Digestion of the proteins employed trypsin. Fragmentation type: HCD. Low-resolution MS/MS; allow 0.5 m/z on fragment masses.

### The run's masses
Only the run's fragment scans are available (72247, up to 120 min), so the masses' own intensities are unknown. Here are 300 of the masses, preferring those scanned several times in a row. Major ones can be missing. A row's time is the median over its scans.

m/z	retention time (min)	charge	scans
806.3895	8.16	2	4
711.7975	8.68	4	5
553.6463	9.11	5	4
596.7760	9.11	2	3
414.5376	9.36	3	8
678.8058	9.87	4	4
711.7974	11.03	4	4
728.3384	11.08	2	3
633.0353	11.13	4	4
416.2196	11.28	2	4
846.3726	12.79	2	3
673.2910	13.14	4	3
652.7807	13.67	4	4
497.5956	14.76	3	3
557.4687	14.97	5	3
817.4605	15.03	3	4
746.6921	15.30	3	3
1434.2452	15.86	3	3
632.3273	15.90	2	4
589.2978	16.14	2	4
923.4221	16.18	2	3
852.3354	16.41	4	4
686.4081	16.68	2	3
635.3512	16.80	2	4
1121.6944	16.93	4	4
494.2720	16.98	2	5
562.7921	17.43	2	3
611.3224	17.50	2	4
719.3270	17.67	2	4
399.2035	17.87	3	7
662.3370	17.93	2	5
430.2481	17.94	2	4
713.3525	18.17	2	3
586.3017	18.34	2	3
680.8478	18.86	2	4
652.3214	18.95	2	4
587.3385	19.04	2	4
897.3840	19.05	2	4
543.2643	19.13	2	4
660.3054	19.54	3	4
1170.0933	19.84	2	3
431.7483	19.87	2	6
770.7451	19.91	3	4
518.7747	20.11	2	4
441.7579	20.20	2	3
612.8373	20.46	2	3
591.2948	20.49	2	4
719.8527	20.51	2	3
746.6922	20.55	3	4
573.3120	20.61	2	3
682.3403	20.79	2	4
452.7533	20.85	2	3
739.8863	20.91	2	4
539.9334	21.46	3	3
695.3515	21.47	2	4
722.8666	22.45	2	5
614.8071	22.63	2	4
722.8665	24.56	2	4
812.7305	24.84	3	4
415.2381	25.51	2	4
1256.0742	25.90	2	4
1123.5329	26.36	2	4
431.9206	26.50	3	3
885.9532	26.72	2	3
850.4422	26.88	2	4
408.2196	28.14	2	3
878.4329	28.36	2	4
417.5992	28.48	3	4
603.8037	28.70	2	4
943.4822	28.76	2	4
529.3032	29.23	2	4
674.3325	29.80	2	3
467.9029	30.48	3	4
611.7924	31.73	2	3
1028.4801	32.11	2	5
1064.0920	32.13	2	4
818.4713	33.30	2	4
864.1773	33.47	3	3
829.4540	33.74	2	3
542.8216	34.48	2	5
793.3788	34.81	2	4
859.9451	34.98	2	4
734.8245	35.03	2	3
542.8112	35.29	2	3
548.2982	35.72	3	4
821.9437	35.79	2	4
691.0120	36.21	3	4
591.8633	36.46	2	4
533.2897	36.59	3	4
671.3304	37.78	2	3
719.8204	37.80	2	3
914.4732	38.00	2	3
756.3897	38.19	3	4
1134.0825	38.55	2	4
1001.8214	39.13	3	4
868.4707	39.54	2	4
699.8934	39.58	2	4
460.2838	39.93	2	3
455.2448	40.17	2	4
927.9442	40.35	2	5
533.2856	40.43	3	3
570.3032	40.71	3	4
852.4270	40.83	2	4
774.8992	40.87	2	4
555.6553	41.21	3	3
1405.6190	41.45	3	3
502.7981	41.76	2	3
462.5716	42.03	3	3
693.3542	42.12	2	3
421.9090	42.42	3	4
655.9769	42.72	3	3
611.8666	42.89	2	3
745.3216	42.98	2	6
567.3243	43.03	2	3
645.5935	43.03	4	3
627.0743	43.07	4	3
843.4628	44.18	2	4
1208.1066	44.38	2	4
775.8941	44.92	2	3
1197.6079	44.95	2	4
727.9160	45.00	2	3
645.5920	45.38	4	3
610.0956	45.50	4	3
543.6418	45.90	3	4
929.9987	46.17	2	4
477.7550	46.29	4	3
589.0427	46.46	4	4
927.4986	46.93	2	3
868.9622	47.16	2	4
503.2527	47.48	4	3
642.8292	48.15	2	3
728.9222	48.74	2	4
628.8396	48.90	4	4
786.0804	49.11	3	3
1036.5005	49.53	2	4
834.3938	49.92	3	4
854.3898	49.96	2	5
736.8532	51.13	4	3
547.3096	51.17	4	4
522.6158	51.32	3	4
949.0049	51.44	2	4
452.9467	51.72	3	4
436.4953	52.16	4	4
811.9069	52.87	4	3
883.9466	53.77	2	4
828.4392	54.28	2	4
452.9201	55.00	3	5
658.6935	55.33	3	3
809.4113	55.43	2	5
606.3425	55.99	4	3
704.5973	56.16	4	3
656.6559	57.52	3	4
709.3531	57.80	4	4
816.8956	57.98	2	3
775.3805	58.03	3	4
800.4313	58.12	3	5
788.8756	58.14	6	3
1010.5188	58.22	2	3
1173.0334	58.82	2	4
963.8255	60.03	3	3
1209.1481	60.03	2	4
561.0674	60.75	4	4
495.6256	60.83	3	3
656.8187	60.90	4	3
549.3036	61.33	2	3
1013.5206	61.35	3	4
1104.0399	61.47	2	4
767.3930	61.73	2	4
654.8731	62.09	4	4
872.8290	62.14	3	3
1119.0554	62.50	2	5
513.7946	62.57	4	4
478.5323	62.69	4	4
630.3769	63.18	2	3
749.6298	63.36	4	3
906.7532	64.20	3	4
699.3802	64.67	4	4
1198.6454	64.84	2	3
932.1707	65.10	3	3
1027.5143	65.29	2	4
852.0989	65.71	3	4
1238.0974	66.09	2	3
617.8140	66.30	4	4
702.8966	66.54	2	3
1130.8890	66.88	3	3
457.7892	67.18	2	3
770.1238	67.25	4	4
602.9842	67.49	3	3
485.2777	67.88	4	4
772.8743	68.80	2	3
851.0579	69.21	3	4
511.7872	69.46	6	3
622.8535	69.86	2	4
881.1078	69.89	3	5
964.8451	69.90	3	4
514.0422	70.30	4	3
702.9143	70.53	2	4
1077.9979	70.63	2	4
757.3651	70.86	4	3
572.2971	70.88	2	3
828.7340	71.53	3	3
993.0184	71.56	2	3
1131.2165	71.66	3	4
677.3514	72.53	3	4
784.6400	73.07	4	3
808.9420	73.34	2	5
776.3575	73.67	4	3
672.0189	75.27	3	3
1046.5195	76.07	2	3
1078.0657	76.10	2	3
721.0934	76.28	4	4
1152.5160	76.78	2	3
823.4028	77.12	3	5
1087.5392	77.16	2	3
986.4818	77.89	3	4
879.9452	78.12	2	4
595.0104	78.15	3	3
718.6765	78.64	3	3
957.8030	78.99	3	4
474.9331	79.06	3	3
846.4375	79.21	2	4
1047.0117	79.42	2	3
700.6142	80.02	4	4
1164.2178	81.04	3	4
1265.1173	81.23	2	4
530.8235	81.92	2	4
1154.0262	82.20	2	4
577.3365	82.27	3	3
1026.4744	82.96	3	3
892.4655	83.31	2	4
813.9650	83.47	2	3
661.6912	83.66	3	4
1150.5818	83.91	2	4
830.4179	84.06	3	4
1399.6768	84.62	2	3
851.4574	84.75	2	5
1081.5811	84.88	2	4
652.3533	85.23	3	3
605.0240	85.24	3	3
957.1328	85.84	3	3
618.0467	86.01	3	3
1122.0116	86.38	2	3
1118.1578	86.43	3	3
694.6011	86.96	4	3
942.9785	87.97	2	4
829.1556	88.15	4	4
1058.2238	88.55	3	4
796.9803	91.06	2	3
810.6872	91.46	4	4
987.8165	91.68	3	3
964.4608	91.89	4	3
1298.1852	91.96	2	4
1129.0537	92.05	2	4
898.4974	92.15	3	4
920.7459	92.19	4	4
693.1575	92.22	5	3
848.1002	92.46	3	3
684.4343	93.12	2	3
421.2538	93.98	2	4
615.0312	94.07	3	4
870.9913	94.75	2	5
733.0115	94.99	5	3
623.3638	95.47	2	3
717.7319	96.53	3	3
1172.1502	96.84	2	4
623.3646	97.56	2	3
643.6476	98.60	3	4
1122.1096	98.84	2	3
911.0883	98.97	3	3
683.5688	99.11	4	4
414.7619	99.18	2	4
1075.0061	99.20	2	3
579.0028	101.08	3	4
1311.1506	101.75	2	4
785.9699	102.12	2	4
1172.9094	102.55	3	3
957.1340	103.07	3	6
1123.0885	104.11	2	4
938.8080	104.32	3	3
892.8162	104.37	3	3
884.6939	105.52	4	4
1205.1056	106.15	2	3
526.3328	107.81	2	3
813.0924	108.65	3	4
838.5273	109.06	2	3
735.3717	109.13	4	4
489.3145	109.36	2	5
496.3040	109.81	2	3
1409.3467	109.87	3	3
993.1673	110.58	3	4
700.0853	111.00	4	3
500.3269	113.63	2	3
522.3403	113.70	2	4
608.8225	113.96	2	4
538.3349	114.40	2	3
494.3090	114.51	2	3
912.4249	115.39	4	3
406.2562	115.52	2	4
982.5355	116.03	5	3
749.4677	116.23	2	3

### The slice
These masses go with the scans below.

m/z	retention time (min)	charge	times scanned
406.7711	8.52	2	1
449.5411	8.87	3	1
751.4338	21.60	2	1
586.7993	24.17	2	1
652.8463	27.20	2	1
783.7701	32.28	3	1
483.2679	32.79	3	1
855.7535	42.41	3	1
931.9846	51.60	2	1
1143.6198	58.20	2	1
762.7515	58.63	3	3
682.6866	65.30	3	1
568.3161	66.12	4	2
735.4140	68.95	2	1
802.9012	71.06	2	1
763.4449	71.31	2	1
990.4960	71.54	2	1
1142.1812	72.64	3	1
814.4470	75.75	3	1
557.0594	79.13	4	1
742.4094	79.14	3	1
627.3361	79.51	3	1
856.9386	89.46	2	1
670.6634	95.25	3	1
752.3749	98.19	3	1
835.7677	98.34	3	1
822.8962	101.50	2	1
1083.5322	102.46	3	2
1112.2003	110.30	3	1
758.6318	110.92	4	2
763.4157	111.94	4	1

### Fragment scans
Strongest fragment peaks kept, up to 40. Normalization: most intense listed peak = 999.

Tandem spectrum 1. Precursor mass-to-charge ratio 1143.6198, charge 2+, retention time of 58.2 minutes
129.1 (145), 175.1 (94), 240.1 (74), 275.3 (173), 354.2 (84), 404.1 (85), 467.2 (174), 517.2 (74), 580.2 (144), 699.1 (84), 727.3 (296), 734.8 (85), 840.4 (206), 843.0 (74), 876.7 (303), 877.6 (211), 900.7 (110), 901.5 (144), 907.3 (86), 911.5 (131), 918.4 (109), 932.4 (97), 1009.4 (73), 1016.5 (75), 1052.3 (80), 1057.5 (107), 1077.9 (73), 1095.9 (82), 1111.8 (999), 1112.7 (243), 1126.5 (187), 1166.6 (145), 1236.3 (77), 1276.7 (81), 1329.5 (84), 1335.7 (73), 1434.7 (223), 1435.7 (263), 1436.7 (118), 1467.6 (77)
Best match: GLVTPVLRDVDTLGM(+15.99)ADIEKK 0.90
Peak identities:
y1-H2O	129.1
y2	275.3
b4-NH3	354.2
y3	404.1
y4	517.2
b17-H2O 2+	876.7
y8	907.3
y18 2+	1009.4
y12	1335.7

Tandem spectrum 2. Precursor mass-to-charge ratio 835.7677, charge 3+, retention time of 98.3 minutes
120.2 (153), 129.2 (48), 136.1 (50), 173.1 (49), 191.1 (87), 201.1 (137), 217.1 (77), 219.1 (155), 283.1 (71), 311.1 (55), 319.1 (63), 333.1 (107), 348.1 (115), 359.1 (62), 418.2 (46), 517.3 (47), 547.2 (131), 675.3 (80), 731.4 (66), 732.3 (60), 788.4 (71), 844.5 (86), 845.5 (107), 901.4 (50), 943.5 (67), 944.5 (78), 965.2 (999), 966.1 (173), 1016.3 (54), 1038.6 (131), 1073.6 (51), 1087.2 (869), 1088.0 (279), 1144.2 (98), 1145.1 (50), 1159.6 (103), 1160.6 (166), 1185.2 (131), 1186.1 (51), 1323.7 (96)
Best match: FANPFPAAVRGFVDDIIQPSSTR 0.90
Peak identities:
F immonium	120.2
a2	191.1
b2-H2O	201.1
b2	219.1
b3	333.1
y5	547.2
y6	675.3
y7	788.4
y15 2+	845.5
y8	901.4
y18 2+	965.2
y19 2+	1038.6
y20 2+	1087.2
y21 2+	1144.2

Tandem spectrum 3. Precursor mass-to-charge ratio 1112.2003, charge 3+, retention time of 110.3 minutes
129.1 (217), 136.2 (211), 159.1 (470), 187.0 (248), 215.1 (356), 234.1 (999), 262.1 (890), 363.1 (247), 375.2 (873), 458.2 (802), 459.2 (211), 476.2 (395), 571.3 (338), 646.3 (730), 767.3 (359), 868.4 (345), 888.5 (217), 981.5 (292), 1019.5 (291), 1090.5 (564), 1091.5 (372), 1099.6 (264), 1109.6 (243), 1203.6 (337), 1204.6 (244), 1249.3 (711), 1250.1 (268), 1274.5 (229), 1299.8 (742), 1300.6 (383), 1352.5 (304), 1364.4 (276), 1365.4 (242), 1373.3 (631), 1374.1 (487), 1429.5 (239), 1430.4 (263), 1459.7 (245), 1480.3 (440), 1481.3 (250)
Best match: NFITLFTGNETSDTWFNAAIAMNKPWSEK at M+1 0.85 or none of these 0.15
Peak identities:
y1-H2O	129.1
W immonium	159.1
a2	234.1
b2	262.1
y3	363.1
b3	375.2
b4-H2O	458.2
b4	476.2
b5-H2O	571.3
y5	646.3
y7	888.5
y8	1019.5
y9	1090.5
y9 iso1	1091.5
a10	1109.6
y10	1203.6
y10 iso1	1204.6
y22 2+	1249.3
y11	1274.5
y23 2+	1299.8
y24-H2O 2+	1364.4
y24 2+	1373.3
y25 2+	1429.5
y13	1459.7
y26 2+	1480.3

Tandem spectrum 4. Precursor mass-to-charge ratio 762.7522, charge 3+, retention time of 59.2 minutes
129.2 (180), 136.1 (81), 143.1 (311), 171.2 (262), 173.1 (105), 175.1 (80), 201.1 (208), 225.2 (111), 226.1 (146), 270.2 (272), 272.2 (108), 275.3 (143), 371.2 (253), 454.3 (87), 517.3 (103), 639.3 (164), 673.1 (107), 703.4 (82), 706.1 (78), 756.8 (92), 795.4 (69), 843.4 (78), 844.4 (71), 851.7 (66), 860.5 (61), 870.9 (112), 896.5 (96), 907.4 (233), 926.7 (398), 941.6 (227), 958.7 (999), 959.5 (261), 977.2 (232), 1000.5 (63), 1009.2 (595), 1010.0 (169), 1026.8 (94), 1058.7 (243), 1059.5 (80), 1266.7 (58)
The same neutral mass as scan 1, in a different charge state. The peaks in common include scan 1's y2, y4, y8 and y18 2+.
Best match: GLVTPVLRDVDTLGM(+15.99)ADIEKK 0.99
Peak identities:
y1-H2O or y2-H2O 2+	129.2
a2	143.1
b2	171.2
b3	270.2
y2	275.3
b4	371.2
y8 2+	454.3
y4	517.3
y17 3+	639.3
y18 3+	673.1
y6	703.4
y19 3+	706.1
precursor-H2O 3+	756.8
y15-H2O 2+	851.7
y15 2+	860.5
y8	907.4
y17 2+	958.7
y18 2+	1009.2
y19 2+	1058.7
b12	1266.7

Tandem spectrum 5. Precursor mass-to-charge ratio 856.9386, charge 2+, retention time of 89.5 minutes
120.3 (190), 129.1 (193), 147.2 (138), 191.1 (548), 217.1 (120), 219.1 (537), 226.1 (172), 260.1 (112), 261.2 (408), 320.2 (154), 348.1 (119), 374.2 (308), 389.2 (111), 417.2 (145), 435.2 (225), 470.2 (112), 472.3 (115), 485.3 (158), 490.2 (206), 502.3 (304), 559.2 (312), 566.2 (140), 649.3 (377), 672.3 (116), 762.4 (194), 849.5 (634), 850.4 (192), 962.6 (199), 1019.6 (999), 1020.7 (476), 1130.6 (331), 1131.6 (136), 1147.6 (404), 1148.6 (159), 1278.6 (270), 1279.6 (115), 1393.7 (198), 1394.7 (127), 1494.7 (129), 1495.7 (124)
Best match: AFTDMQGLSLFQLNK 0.99
Peak identities:
y1-H2O	129.1
y1	147.2
a2	191.1
b2	219.1
y2	261.2
b3	320.2
y3	374.2
b4-H2O	417.2
b4	435.2
y4-NH3	485.3
y4	502.3
b5	566.2
y5	649.3
y6	762.4
y7	849.5
y7 iso1	850.4
y8	962.6
y9	1019.6
y9 iso1	1020.7
y10-NH3	1130.6
y10-NH3 iso1	1131.6
y10	1147.6
y10 iso1	1148.6
y11	1278.6
y11 iso1	1279.6
y12	1393.7
y12 iso1	1394.7
y13	1494.7
y13 iso1	1495.7

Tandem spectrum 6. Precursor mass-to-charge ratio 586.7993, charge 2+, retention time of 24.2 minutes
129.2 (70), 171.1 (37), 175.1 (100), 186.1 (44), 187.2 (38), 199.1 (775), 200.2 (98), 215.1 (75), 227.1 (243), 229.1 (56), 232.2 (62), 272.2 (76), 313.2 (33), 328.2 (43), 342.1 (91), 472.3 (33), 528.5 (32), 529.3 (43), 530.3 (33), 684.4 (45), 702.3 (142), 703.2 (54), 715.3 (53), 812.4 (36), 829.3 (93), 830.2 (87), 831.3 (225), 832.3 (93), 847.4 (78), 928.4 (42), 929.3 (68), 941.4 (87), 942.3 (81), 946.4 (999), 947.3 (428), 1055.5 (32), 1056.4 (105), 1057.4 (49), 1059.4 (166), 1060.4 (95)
Best match: LLDEGRAGENV 0.99
Peak identities:
a2	199.1
y2-NH3	215.1
b2	227.1
y2	232.2
b3	342.1
y5-NH3	472.3
b6	684.4
y7	702.3
y7 iso1	703.2
b8	812.4
y8	831.3
y8 iso1	832.3
y9-H2O	928.4
y9-NH3	929.3
b9	941.4
y9	946.4
y9 iso1	947.3
b10	1055.5
y10	1059.4
y10 iso1	1060.4

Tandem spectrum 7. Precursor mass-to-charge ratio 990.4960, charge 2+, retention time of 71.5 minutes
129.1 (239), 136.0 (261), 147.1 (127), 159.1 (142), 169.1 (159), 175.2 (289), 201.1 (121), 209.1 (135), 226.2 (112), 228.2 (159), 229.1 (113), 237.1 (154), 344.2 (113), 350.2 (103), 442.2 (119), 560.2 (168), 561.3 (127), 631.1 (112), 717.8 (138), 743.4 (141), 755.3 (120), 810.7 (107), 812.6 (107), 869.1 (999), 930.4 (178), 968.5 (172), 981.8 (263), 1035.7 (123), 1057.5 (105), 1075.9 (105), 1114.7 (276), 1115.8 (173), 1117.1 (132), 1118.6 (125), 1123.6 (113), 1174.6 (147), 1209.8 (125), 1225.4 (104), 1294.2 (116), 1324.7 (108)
Best match: GADLRYNMELTLEEAVR 0.90
Peak identities:
b2	129.1
Y immonium	136.0
y1	175.2
b3-H2O	226.2
y13 2+	812.6
y14 2+	869.1
y8	930.4
precursor-H2O 2+	981.8

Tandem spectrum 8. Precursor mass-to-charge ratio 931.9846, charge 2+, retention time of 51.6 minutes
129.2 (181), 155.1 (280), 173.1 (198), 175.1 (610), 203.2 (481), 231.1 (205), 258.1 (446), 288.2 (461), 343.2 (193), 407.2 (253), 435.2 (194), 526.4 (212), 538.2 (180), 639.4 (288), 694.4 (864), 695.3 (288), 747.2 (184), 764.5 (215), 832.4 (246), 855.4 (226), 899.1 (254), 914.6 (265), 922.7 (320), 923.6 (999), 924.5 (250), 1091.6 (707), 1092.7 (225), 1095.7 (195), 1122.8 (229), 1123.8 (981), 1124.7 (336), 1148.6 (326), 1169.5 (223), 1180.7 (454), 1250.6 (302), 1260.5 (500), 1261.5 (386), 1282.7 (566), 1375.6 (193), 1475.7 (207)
Best match: SLGITNPEEIDRYSLR 0.99
Peak identities:
a2	173.1
y1	175.1
b3	258.1
y2	288.2
a4	343.2
y8 2+	526.4
y4	538.2
y10 2+	639.4
y5	694.4
y5 iso1	695.3
y12 2+	747.2
y14 2+	832.4
precursor-H2O 2+	922.7
b11	1169.5
y9	1180.7
y12-NH3	1475.7

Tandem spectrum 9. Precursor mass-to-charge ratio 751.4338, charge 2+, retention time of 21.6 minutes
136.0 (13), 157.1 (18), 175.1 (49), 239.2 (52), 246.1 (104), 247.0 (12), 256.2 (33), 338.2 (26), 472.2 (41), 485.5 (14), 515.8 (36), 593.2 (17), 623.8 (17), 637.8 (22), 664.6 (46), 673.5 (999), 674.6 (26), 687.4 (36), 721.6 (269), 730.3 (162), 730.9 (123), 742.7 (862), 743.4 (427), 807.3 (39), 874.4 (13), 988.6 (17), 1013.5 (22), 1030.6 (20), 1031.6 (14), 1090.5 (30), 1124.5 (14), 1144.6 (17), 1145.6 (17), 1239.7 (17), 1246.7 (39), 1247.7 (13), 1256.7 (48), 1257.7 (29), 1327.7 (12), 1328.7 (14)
Best match: VRGVLYSVRPEAR 0.99
Peak identities:
Y immonium	136.0
y1-H2O	157.1
y1	175.1
b2-NH3	239.2
y2	246.1
b2	256.2
y4	472.2
b9 2+	515.8
b12 2+	664.6
precursor-H2O 2+	742.7
precursor-NH3 2+	743.4
b8	874.4
b9-NH3	1013.5
b9	1030.6
b9 iso1	1031.6
y9	1090.5
y11	1246.7
y11 iso1	1247.7
b11	1256.7
b11 iso1	1257.7
b12	1327.7

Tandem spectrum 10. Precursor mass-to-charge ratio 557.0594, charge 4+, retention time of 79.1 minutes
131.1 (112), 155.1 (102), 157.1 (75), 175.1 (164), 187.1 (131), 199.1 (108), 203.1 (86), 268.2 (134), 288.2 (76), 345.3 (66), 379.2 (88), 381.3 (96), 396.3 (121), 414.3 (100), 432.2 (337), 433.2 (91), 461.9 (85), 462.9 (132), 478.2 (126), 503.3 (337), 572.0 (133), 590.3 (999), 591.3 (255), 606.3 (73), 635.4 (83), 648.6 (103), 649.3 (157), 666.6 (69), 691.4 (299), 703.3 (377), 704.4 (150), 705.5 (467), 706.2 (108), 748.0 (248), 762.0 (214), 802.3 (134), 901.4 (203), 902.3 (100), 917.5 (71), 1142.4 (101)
Best match: SDMMSHLVKIPGIIISASAVR 0.99
Peak identities:
y1-H2O	157.1
y1	175.1
b2	203.1
y4-H2O or b11 3+	414.3
y4	432.2
y4 iso1	433.2
y5	503.3
b10 2+	572.0
y6	590.3
y6 iso1	591.3
b12 2+	649.3
y7	703.3
y7 iso1	704.4
b13 2+	705.5
b14 2+	762.0
b7	802.3
b8	901.4
b8 iso1	902.3
b10	1142.4

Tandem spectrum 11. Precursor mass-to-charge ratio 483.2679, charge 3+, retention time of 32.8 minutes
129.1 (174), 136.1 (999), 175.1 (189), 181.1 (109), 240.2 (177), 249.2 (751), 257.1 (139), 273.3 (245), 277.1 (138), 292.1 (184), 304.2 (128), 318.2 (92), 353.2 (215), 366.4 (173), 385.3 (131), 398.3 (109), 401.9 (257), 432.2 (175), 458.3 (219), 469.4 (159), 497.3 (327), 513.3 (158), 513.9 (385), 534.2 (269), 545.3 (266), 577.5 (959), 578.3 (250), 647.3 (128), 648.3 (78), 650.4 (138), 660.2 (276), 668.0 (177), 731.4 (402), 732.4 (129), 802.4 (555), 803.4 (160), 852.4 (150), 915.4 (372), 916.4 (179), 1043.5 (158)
Best match: LYQQLAADLKER 0.99
Peak identities:
Y immonium	136.1
y1	175.1
a2	249.2
y4 2+	273.3
b2	277.1
y2	304.2
y6 2+	366.4
y7 2+	401.9
y3	432.2
y8 2+	458.3
y9-H2O 2+	513.3
y4	545.3
y10-H2O 2+	577.5
y5	660.2
y11 2+	668.0
y6	731.4
y6 iso1	732.4
y7	802.4
y7 iso1	803.4
y8	915.4
y8 iso1	916.4
y9	1043.5

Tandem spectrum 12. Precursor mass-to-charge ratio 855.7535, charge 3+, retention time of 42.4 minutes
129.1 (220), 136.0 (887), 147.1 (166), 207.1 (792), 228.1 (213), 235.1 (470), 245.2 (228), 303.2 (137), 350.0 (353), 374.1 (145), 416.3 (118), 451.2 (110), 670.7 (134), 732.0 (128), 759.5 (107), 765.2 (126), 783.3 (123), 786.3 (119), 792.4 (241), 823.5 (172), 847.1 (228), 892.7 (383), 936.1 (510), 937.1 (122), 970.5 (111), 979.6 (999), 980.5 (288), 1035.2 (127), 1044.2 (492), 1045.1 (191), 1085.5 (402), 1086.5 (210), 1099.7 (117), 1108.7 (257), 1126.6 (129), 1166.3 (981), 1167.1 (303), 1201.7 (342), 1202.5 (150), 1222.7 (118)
Best match: YADEESSASGVRIDPTQTQNLGVK 0.99
Peak identities:
y1-H2O	129.1
Y immonium	136.0
y1	147.1
a2	207.1
y2-H2O	228.1
b2	235.1
y3	303.2
b3	350.0
y4	416.3
a4	451.2
b14-H2O 2+	732.0
y7	759.5
y17 2+	892.7
y18 2+	936.1
y9-H2O or y19-H2O 2+	970.5
y19 2+	979.6
y20-H2O 2+	1035.2
y20 2+	1044.2
y10	1085.5
y10 iso1	1086.5
y21-H2O 2+	1099.7
y21 2+	1108.7
y22 2+	1166.3
y23 2+	1201.7

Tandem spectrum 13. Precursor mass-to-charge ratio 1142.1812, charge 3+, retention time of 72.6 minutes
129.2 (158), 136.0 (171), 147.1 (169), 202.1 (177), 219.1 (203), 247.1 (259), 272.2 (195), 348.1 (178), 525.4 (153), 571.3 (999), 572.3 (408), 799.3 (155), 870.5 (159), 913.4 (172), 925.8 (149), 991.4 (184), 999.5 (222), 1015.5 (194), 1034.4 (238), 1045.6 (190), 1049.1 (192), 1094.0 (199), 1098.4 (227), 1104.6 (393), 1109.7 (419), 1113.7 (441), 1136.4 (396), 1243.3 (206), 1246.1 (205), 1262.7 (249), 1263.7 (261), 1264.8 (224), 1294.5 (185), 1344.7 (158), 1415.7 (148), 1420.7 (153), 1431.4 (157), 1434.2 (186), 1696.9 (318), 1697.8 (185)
Best match: VFMIEEAQRPGEYMTAFEDEHGTYIMNSK at M+1 0.90
Peak identities:
y1-H2O	129.2
Y immonium	136.0
y1	147.1
a2	219.1
b2	247.1
y3	348.1
y8	913.4
b9	1104.6
y11	1294.5

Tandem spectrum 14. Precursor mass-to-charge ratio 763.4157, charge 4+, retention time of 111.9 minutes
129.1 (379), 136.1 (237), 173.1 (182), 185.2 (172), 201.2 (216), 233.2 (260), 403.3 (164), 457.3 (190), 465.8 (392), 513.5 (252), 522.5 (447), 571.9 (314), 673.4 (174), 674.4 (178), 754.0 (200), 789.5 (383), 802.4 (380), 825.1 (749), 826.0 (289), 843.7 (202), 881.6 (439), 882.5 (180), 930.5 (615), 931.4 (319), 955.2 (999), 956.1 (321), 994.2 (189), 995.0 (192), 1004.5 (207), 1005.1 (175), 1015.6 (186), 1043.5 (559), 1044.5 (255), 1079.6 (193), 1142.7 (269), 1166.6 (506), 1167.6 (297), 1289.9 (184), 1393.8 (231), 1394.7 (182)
Best match: TRVTNTEQLVFIAALNISYELAQEKAK 0.99
Peak identities:
y1-H2O	129.1
Y immonium	136.1
y2-NH3	201.2
y4-H2O	457.3
b8 2+	465.8
b9 2+	522.5
b10 2+	571.9
b6	673.4
y6	674.4
y13 2+	754.0
y14 2+	789.5
b7	802.4
y15 2+	825.1
y16 2+	881.6
b8	930.5
b8 iso1	931.4
y17 2+	955.2
y18 2+	1004.5
a9	1015.6
b9	1043.5
b9 iso1	1044.5
y9	1079.6
b10	1142.7
y10	1166.6
y10 iso1	1167.6
y12	1393.8
y12 iso1	1394.7

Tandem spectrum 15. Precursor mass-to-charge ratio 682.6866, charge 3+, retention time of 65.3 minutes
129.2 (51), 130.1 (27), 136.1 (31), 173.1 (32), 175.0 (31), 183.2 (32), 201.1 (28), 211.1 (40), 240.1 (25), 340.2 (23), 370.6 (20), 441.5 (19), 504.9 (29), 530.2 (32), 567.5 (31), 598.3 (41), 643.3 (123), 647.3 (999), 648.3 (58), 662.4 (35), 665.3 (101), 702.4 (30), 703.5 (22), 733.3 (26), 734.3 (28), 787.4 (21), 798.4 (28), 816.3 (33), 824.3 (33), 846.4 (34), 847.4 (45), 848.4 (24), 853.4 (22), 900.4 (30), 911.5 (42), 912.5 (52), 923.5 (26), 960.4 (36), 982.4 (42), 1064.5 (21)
Best match: (+42.01)-SDDVALPLEFTDAAANKVK 0.90
Peak identities:
b5	530.2
b6	643.3
b12-NH3 2+	665.3
y13 2+	702.4
y8-H2O	798.4
b8	853.4
b9	982.4
y10	1064.5

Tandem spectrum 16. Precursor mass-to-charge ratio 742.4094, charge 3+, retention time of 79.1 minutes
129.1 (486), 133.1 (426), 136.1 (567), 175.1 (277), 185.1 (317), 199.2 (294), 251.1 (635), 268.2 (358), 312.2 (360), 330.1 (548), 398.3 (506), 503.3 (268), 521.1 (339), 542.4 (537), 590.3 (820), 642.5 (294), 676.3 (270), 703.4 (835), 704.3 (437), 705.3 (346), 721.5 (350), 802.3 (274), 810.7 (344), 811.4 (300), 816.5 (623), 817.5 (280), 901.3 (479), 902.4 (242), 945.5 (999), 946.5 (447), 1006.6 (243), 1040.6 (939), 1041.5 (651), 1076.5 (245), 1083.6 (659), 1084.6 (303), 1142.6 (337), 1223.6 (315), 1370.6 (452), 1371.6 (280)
The same neutral mass as scan 10, at another charge and at about the same time. The peaks in common include that scan's b7, b8, b10, y1, y5, y6 and y7.
Best match: SDMMSHLVKIPGIIISASAVR 0.90
Peak identities:
y1	175.1
y5	503.3
y11 2+	542.4
y6	590.3
y7	703.4
y7 iso1	704.3
b7	802.3
y8	816.5
y8 iso1	817.5
b8	901.3
b8 iso1	902.4
y11	1083.6
y11 iso1	1084.6
b10	1142.6

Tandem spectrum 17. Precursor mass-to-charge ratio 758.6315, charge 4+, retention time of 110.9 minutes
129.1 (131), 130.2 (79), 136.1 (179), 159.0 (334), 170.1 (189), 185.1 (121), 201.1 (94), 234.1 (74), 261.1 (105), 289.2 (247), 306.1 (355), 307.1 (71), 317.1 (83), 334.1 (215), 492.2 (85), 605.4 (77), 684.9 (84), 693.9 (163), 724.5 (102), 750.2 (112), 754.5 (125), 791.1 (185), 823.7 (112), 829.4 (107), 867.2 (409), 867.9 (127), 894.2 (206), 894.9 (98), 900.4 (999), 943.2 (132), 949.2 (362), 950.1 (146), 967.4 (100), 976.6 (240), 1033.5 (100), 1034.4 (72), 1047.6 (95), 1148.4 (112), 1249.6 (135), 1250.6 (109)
Best match: WFVLDAETRDLVSIHTDGNEQLSVMR 0.99
Peak identities:
W immonium	159.0
y2-NH3	289.2
y2	306.1
b2-NH3	317.1
b2	334.1
y4	492.2
y5	605.4
y12 2+	693.9
y13 2+	750.2
y21 3+	791.1
y22 3+	829.4
y23 3+	867.2
y16 2+ or y24 3+	900.4
y25 3+	949.2
y8	976.6
y9	1033.5
y9 iso1	1034.4
y10	1148.4
y11	1249.6
y11 iso1	1250.6

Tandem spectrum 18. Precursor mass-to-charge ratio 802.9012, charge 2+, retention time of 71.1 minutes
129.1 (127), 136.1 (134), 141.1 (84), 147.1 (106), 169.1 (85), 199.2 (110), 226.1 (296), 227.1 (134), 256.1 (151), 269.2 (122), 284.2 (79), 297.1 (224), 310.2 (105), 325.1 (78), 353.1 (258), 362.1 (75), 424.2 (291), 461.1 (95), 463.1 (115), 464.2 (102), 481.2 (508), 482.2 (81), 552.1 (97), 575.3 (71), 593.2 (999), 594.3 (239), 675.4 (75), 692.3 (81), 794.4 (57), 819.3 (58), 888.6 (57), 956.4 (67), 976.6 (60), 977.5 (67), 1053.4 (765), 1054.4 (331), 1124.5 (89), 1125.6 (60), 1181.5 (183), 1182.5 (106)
Best match: (+27.99)-INPAGAPTYVPGEYK 0.90
Peak identities:
y1-H2O	129.1
Y immonium	136.1
y1	147.1
b2	256.1
y2	310.2
a3	325.1
b3	353.1
b4	424.2
b5-H2O	463.1
b5	481.2
b5 iso1	482.2
b6	552.1
y5-H2O	575.3
y5	593.2
y5 iso1	594.3
y6	692.3
y8	956.4
y9	1053.4
y9 iso1	1054.4
y10	1124.5
y10 iso1	1125.6
y11	1181.5
y11 iso1	1182.5

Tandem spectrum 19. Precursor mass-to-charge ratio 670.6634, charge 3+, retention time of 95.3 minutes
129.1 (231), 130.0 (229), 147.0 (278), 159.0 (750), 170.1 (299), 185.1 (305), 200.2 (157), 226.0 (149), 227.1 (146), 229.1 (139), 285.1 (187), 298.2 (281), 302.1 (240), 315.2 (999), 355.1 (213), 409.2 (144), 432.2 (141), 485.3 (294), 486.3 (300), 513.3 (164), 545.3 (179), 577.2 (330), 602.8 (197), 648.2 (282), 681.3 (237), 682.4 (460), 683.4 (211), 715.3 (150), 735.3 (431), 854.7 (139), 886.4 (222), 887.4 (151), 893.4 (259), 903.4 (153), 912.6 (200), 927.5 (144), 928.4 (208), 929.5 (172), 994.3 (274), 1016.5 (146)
Best match: WDFLHFGLTGTSAFDPAK 0.99
Peak identities:
y1-H2O	129.1
y1	147.0
W immonium	159.0
y3-NH3	298.2
b2	302.1
y3	315.2
y5	577.2
y6	648.2
b5-H2O	681.3
y7	735.3
y9	893.4
b7 or y17-H2O 2+	903.4
y17 2+	912.6
y10	994.3
b8	1016.5

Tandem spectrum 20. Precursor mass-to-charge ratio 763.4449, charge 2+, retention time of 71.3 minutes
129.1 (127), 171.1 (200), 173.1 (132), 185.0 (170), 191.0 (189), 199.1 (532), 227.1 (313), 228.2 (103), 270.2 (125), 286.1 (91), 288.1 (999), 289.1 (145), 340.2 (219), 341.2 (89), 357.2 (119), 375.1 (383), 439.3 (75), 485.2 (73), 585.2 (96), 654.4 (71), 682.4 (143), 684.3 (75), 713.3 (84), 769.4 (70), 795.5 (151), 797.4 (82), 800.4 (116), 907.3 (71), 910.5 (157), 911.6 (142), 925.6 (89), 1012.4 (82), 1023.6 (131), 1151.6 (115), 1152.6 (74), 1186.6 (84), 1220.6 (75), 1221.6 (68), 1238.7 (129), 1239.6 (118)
Best match: LLLVKDIDIQSPTA 0.80 or LLIVKDIDIQSPTA 0.20
Leucine and isoleucine cannot be told apart here.
Peak identities (best match):
y2-H2O	173.1
y2	191.0
a2	199.1
b2	227.1
y3-H2O	270.2
y3	288.1
b3	340.2
y4	375.1
b4	439.3
y5-H2O	485.2
a6	654.4
b6	682.4
y7-H2O	713.3
b7	795.5
b8	910.5
b9	1023.6
b10	1151.6
b10 iso1	1152.6
y11	1186.6
b11-H2O	1220.6
b11	1238.7
b11 iso1	1239.6

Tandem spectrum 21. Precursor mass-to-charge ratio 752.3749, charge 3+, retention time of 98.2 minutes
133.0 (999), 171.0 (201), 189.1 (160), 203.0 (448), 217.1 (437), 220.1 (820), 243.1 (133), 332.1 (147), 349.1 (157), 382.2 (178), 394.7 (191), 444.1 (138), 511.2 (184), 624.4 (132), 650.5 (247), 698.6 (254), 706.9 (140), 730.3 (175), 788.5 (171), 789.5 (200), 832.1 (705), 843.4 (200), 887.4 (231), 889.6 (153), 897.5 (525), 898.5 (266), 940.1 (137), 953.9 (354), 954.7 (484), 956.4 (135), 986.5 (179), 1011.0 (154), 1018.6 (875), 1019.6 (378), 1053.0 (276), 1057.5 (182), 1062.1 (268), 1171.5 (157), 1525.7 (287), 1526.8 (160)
Best match: unassigned

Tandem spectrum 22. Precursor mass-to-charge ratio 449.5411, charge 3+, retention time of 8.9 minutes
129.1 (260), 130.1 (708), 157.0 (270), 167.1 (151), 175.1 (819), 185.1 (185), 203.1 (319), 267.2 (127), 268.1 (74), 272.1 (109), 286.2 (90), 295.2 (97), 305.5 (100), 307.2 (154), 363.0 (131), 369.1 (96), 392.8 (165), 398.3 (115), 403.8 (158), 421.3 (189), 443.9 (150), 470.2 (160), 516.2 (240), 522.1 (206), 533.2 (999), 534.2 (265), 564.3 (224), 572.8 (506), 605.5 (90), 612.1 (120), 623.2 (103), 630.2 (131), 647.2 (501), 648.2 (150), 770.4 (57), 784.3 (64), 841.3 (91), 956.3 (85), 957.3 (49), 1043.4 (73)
Best match: TTTSN(+0.98)GHNPFRN 0.90
Peak identities:
a2	175.1
b2-H2O	185.1
b2	203.1
y4 2+	267.2
y2-NH3	272.1
b3-H2O	286.2
a4	363.0
y6 2+	392.8
y7 2+	421.3
precursor-H2O 3+	443.9
y4-NH3	516.2
y9 2+	522.1
y4	533.2
y4 iso1	534.2
y10 2+	572.8
y11 2+	623.2
y5-NH3	630.2
y5	647.2
y5 iso1	648.2
y6	784.3
y7	841.3
y8	956.3
y8 iso1	957.3
y9	1043.4

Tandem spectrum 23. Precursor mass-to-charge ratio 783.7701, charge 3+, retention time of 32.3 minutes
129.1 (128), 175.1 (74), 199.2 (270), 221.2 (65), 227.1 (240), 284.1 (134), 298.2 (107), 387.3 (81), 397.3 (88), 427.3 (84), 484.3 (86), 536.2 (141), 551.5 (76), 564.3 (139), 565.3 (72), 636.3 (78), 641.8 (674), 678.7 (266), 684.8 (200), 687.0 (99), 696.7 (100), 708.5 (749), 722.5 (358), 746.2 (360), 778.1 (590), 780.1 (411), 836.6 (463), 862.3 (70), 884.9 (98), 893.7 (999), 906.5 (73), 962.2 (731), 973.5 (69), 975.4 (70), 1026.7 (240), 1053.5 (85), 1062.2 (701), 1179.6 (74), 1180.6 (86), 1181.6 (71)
Best match: LLAEHNLDASAIKGTGVGGRLTR 0.99
Peak identities:
y1	175.1
a2	199.2
b2	227.1
b3	298.2
b4	427.3
y11 2+	551.5
b5	564.3
y19 3+	641.8
y20 3+	684.8
y14 2+	687.0
y21 3+ or b14-H2O 2+	708.5
y15 2+	722.5
y22 3+	746.2
precursor-H2O 3+	778.1
y16 2+	780.1
y17 2+	836.6
y18-H2O 2+ or y18-NH3 2+	884.9
y18 2+	893.7
b8	906.5
y19 2+	962.2
y10	973.5
y20 2+	1026.7
y21-H2O 2+ or y21-NH3 2+	1053.5
y21 2+	1062.2

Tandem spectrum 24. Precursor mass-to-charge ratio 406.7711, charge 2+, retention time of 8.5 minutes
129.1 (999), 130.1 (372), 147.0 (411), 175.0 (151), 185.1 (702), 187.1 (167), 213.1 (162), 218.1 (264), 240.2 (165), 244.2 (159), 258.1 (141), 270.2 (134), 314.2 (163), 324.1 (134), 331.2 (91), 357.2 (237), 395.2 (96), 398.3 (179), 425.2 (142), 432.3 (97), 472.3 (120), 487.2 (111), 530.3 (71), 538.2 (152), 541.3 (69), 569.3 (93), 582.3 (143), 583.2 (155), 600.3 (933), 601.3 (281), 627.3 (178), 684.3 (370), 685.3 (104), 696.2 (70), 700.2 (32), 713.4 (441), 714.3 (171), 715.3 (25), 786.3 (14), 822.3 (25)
Best match: VILRSPK 0.99
Peak identities:
y1-H2O	129.1
y1	147.0
a2	185.1
b2	213.1
y2	244.2
y3	331.2
y6 2+	357.2
y4	487.2
a5	541.3
b5	569.3
y5-H2O	582.3
y5-NH3	583.2
y5	600.3
y5 iso1	601.3
y6-NH3	696.2
y6	713.4
y6 iso1	714.3

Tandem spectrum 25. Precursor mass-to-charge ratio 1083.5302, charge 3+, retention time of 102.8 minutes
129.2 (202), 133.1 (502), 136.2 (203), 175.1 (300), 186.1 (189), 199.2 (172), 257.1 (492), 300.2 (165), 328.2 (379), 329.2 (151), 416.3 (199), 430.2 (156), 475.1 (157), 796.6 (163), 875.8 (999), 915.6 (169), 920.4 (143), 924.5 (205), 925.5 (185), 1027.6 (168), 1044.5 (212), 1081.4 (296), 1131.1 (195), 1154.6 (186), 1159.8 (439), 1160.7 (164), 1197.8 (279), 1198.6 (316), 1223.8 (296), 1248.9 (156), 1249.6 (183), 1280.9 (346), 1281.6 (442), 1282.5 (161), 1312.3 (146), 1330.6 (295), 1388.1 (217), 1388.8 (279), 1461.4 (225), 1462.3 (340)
Best match: AANAFDVDGETAAM(+15.99)LVSVAMNDDQPIAVLKR 0.50 or AANAFDVDGETAAMLVSVAM(+15.99)NDDQPIAVLKR 0.40
Localization is not certain.
Peak identities (best match):
b3 2+	129.2
y1	175.1
b3	257.1
a4	300.2
b4	328.2
y3	416.3
b5	475.1
y7	796.6
y8	924.5
y19 2+	1044.5
y10	1154.6
y24 2+	1280.9
y25 2+	1330.6
y26 2+	1388.1
y27 2+	1461.4

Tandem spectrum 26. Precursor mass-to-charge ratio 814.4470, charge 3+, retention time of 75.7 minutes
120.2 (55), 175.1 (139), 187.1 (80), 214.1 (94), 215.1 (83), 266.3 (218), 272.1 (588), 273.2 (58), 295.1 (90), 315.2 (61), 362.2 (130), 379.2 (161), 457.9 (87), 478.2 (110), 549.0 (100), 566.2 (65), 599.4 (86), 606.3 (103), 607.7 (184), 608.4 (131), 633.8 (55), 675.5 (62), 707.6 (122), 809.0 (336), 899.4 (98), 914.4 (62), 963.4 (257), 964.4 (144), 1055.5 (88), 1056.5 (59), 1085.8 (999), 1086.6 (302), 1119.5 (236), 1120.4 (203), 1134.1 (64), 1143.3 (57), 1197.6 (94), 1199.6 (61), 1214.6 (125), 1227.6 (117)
Best match: RN(+0.98)SGLASQVISLPPFQVDLSRR 0.60 or RN(+0.98)SGLASQVISIPPFQVDLSRR 0.15 or RNSGLASQ(+0.98)VISLPPFQVDLSRR 0.10
Peak identities (best match):
F immonium	120.2
y1	175.1
y4 2+	266.3
b2	272.1
b9 2+	457.9
b11-H2O 2+	549.0
y10 2+	607.7
y12 2+	707.6
b9	914.4
y20 2+	1085.8
y21 2+	1143.3
y10-NH3	1197.6
y10	1214.6
b12	1227.6

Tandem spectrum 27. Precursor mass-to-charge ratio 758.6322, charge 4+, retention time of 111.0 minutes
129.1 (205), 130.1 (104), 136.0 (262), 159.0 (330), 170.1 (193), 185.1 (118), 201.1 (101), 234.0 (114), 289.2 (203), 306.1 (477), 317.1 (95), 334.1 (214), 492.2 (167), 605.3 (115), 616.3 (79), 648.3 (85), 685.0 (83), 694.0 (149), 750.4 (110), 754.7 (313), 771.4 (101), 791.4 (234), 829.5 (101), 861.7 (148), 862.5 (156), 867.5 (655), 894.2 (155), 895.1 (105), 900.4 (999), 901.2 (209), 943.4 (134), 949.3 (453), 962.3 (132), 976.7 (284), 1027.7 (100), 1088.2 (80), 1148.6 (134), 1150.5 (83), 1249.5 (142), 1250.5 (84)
The same precursor as scan 17 and at about the same time. The peaks in common include scan 17's y10, y11, y12 2+, y13 2+, y21 3+, y22 3+, y23 3+ and y25 3+.
Best match: WFVLDAETRDLVSIHTDGNEQLSVMR 0.99
Peak identities:
W immonium	159.0
y2-NH3	289.2
y2	306.1
b2	334.1
y4	492.2
y5	605.3
y11-H2O 2+	616.3
y12 2+	694.0
y13 2+	750.4
y21 3+	791.4
y22 3+	829.5
y7	862.5
y23 3+	867.5
y16 2+ or y24 3+	900.4
y25 3+	949.3
b8	962.3
y8	976.7
y10	1148.6
y20 2+ or b20 2+	1150.5
y11	1249.5
y11 iso1	1250.5

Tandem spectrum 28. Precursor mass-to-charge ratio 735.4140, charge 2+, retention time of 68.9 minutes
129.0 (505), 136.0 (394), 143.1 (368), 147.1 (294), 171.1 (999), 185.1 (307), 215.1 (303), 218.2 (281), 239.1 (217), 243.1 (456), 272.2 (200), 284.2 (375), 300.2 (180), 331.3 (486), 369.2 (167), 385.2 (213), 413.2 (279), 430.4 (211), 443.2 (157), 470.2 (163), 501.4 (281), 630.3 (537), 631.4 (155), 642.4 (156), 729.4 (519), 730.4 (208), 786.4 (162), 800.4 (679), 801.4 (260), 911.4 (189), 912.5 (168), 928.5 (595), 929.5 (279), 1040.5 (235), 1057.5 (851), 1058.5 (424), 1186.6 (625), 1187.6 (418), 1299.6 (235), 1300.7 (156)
Best match: VALEEQAVEAVLAK 0.99
Peak identities:
y1-H2O	129.0
a2	143.1
y1	147.1
b2	171.1
y2	218.2
b3	284.2
y3	331.3
a4	385.2
b4	413.2
y4	430.4
y5	501.4
y6	630.3
y6 iso1	631.4
a6	642.4
y7	729.4
y7 iso1	730.4
y8	800.4
y8 iso1	801.4
y9-NH3	911.4
y9	928.5
y9 iso1	929.5
b10	1040.5
y10	1057.5
y10 iso1	1058.5
y11	1186.6
y11 iso1	1187.6
y12	1299.6
y12 iso1	1300.7

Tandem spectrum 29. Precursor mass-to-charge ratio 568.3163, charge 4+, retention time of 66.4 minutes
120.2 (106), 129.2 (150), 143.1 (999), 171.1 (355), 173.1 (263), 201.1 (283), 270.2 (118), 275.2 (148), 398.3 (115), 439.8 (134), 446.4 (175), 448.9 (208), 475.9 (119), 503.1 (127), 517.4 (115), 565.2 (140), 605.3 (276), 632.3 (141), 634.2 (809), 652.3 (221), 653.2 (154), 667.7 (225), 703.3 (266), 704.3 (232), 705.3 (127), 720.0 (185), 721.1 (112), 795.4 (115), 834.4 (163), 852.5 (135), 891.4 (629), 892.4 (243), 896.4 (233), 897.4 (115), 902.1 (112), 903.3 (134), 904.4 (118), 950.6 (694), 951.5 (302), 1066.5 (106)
Relative to scan 1, the neutral mass is about 15.99 Da lighter. Shared peaks include that scan's y2 and y4. Shifted by that mass: scan 1's y8 to 891.4.
Best match: GLVTPVLRDVDTLGMADIEKK 0.99
Peak identities:
a2	143.1
b2	171.1
b3	270.2
y2	275.2
y8 2+	446.4
y4	517.4
y5	632.3
y17 3+ or b12 2+	634.2
y18 3+	667.7
y6	703.3
y7	834.4
y15 2+	852.5
y8	891.4
y8 iso1	892.4
y16 2+	902.1
y17 2+	950.6

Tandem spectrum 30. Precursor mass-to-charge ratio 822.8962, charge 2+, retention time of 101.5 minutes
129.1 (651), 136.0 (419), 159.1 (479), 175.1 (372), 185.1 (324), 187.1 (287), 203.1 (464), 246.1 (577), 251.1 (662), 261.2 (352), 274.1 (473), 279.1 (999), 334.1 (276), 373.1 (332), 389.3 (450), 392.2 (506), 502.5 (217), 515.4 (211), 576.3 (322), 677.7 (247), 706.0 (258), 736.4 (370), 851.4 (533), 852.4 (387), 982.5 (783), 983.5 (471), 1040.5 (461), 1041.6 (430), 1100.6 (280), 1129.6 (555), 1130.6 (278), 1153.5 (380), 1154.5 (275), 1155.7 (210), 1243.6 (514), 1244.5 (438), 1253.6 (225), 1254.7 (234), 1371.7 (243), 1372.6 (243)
Best match: SWQNFMDSFITIR 0.99
Peak identities:
W immonium	159.1
y1	175.1
a2	246.1
b2	274.1
y3	389.3
y4	502.5
y6	736.4
y7	851.4
y8	982.5
y8 iso1	983.5
y9	1129.6
y9 iso1	1130.6
y10	1243.6
y10 iso1	1244.5
y11	1371.7
y11 iso1	1372.6

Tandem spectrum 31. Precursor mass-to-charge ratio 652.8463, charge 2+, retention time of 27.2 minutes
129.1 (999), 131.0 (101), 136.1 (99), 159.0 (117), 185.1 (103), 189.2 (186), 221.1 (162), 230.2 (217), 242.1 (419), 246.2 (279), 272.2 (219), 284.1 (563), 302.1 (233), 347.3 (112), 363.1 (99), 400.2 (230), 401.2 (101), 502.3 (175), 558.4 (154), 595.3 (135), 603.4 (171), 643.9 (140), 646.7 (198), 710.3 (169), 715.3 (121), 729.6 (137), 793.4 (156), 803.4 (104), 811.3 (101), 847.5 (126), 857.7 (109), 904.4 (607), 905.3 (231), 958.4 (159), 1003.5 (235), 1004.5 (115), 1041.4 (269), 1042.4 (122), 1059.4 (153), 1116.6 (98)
Best match: STLVGHDTFTKV 0.99
Peak identities:
b2	189.2
y2	246.2
b3-H2O	284.1
b3	302.1
y3	347.3
b4	401.2
y9 2+	502.3
y5 or b6	595.3
precursor-H2O 2+	643.9
y6 or b7	710.3
b8-H2O	793.4
b8	811.3
y7	847.5
y8	904.4
y8 iso1	905.3
b9	958.4
y9	1003.5
y9 iso1	1004.5
b10-H2O	1041.4
b10-H2O iso1	1042.4
b10	1059.4
y10	1116.6

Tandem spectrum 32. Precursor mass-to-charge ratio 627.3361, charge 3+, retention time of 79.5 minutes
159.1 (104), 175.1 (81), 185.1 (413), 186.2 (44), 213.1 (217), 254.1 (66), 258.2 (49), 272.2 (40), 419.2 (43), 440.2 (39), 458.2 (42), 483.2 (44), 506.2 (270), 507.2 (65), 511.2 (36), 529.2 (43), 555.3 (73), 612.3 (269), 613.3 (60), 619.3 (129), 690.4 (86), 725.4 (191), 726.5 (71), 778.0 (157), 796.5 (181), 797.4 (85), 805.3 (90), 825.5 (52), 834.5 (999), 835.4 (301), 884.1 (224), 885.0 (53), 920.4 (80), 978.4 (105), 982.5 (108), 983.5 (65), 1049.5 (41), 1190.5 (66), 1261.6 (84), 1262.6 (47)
Best match: IVLYRDSLDDAISMLR 0.99
Peak identities:
y1	175.1
a2	185.1
b2	213.1
y4 2+	254.1
y3	419.2
y4	506.2
y4 iso1	507.2
b9-H2O 2+	529.2
y5	619.3
y6	690.4
y13 2+	778.0
y7	805.3
y14-H2O 2+	825.5
y14 2+	834.5
y15 2+	884.1
y8	920.4
b10	1190.5
b11	1261.6
b11 iso1	1262.6

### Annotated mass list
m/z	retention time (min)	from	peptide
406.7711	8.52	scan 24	VILRSPK
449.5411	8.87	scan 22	TTTSN(+0.98)GHNPFRN
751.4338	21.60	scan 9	VRGVLYSVRPEAR
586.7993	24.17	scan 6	LLDEGRAGENV
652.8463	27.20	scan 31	STLVGHDTFTKV
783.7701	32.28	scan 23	LLAEHNLDASAIKGTGVGGRLTR
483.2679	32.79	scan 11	LYQQLAADLKER
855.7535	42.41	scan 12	YADEESSASGVRIDPTQTQNLGVK
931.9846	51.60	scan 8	SLGITNPEEIDRYSLR
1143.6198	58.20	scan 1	GLVTPVLRDVDTLGM(+15.99)ADIEKK
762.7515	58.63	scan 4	GLVTPVLRDVDTLGM(+15.99)ADIEKK
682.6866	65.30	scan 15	(+42.01)-SDDVALPLEFTDAAANKVK
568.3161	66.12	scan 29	GLVTPVLRDVDTLGMADIEKK
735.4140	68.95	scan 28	VALEEQAVEAVLAK
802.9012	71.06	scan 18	(+27.99)-INPAGAPTYVPGEYK
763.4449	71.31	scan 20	LLLVKDIDIQSPTA (I or L uncertain)
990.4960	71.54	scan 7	GADLRYNMELTLEEAVR
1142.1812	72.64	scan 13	VFMIEEAQRPGEYMTAFEDEHGTYIMNSK at M+1
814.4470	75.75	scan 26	RN(+0.98)SGLASQVISLPPFQVDLSRR (site uncertain)
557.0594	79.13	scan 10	SDMMSHLVKIPGIIISASAVR
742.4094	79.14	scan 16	SDMMSHLVKIPGIIISASAVR
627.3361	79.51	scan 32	IVLYRDSLDDAISMLR
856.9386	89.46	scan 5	AFTDMQGLSLFQLNK
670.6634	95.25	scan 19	WDFLHFGLTGTSAFDPAK
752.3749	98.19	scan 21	unlabelled
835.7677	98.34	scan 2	FANPFPAAVRGFVDDIIQPSSTR
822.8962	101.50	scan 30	SWQNFMDSFITIR
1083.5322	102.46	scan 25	AANAFDVDGETAAM(+15.99)LVSVAMNDDQPIAVLKR (site uncertain)
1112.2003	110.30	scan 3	NFITLFTGNETSDTWFNAAIAMNKPWSEK at M+1
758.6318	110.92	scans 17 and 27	WFVLDAETRDLVSIHTDGNEQLSVMR
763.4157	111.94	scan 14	TRVTNTEQLVFIAALNISYELAQEKAK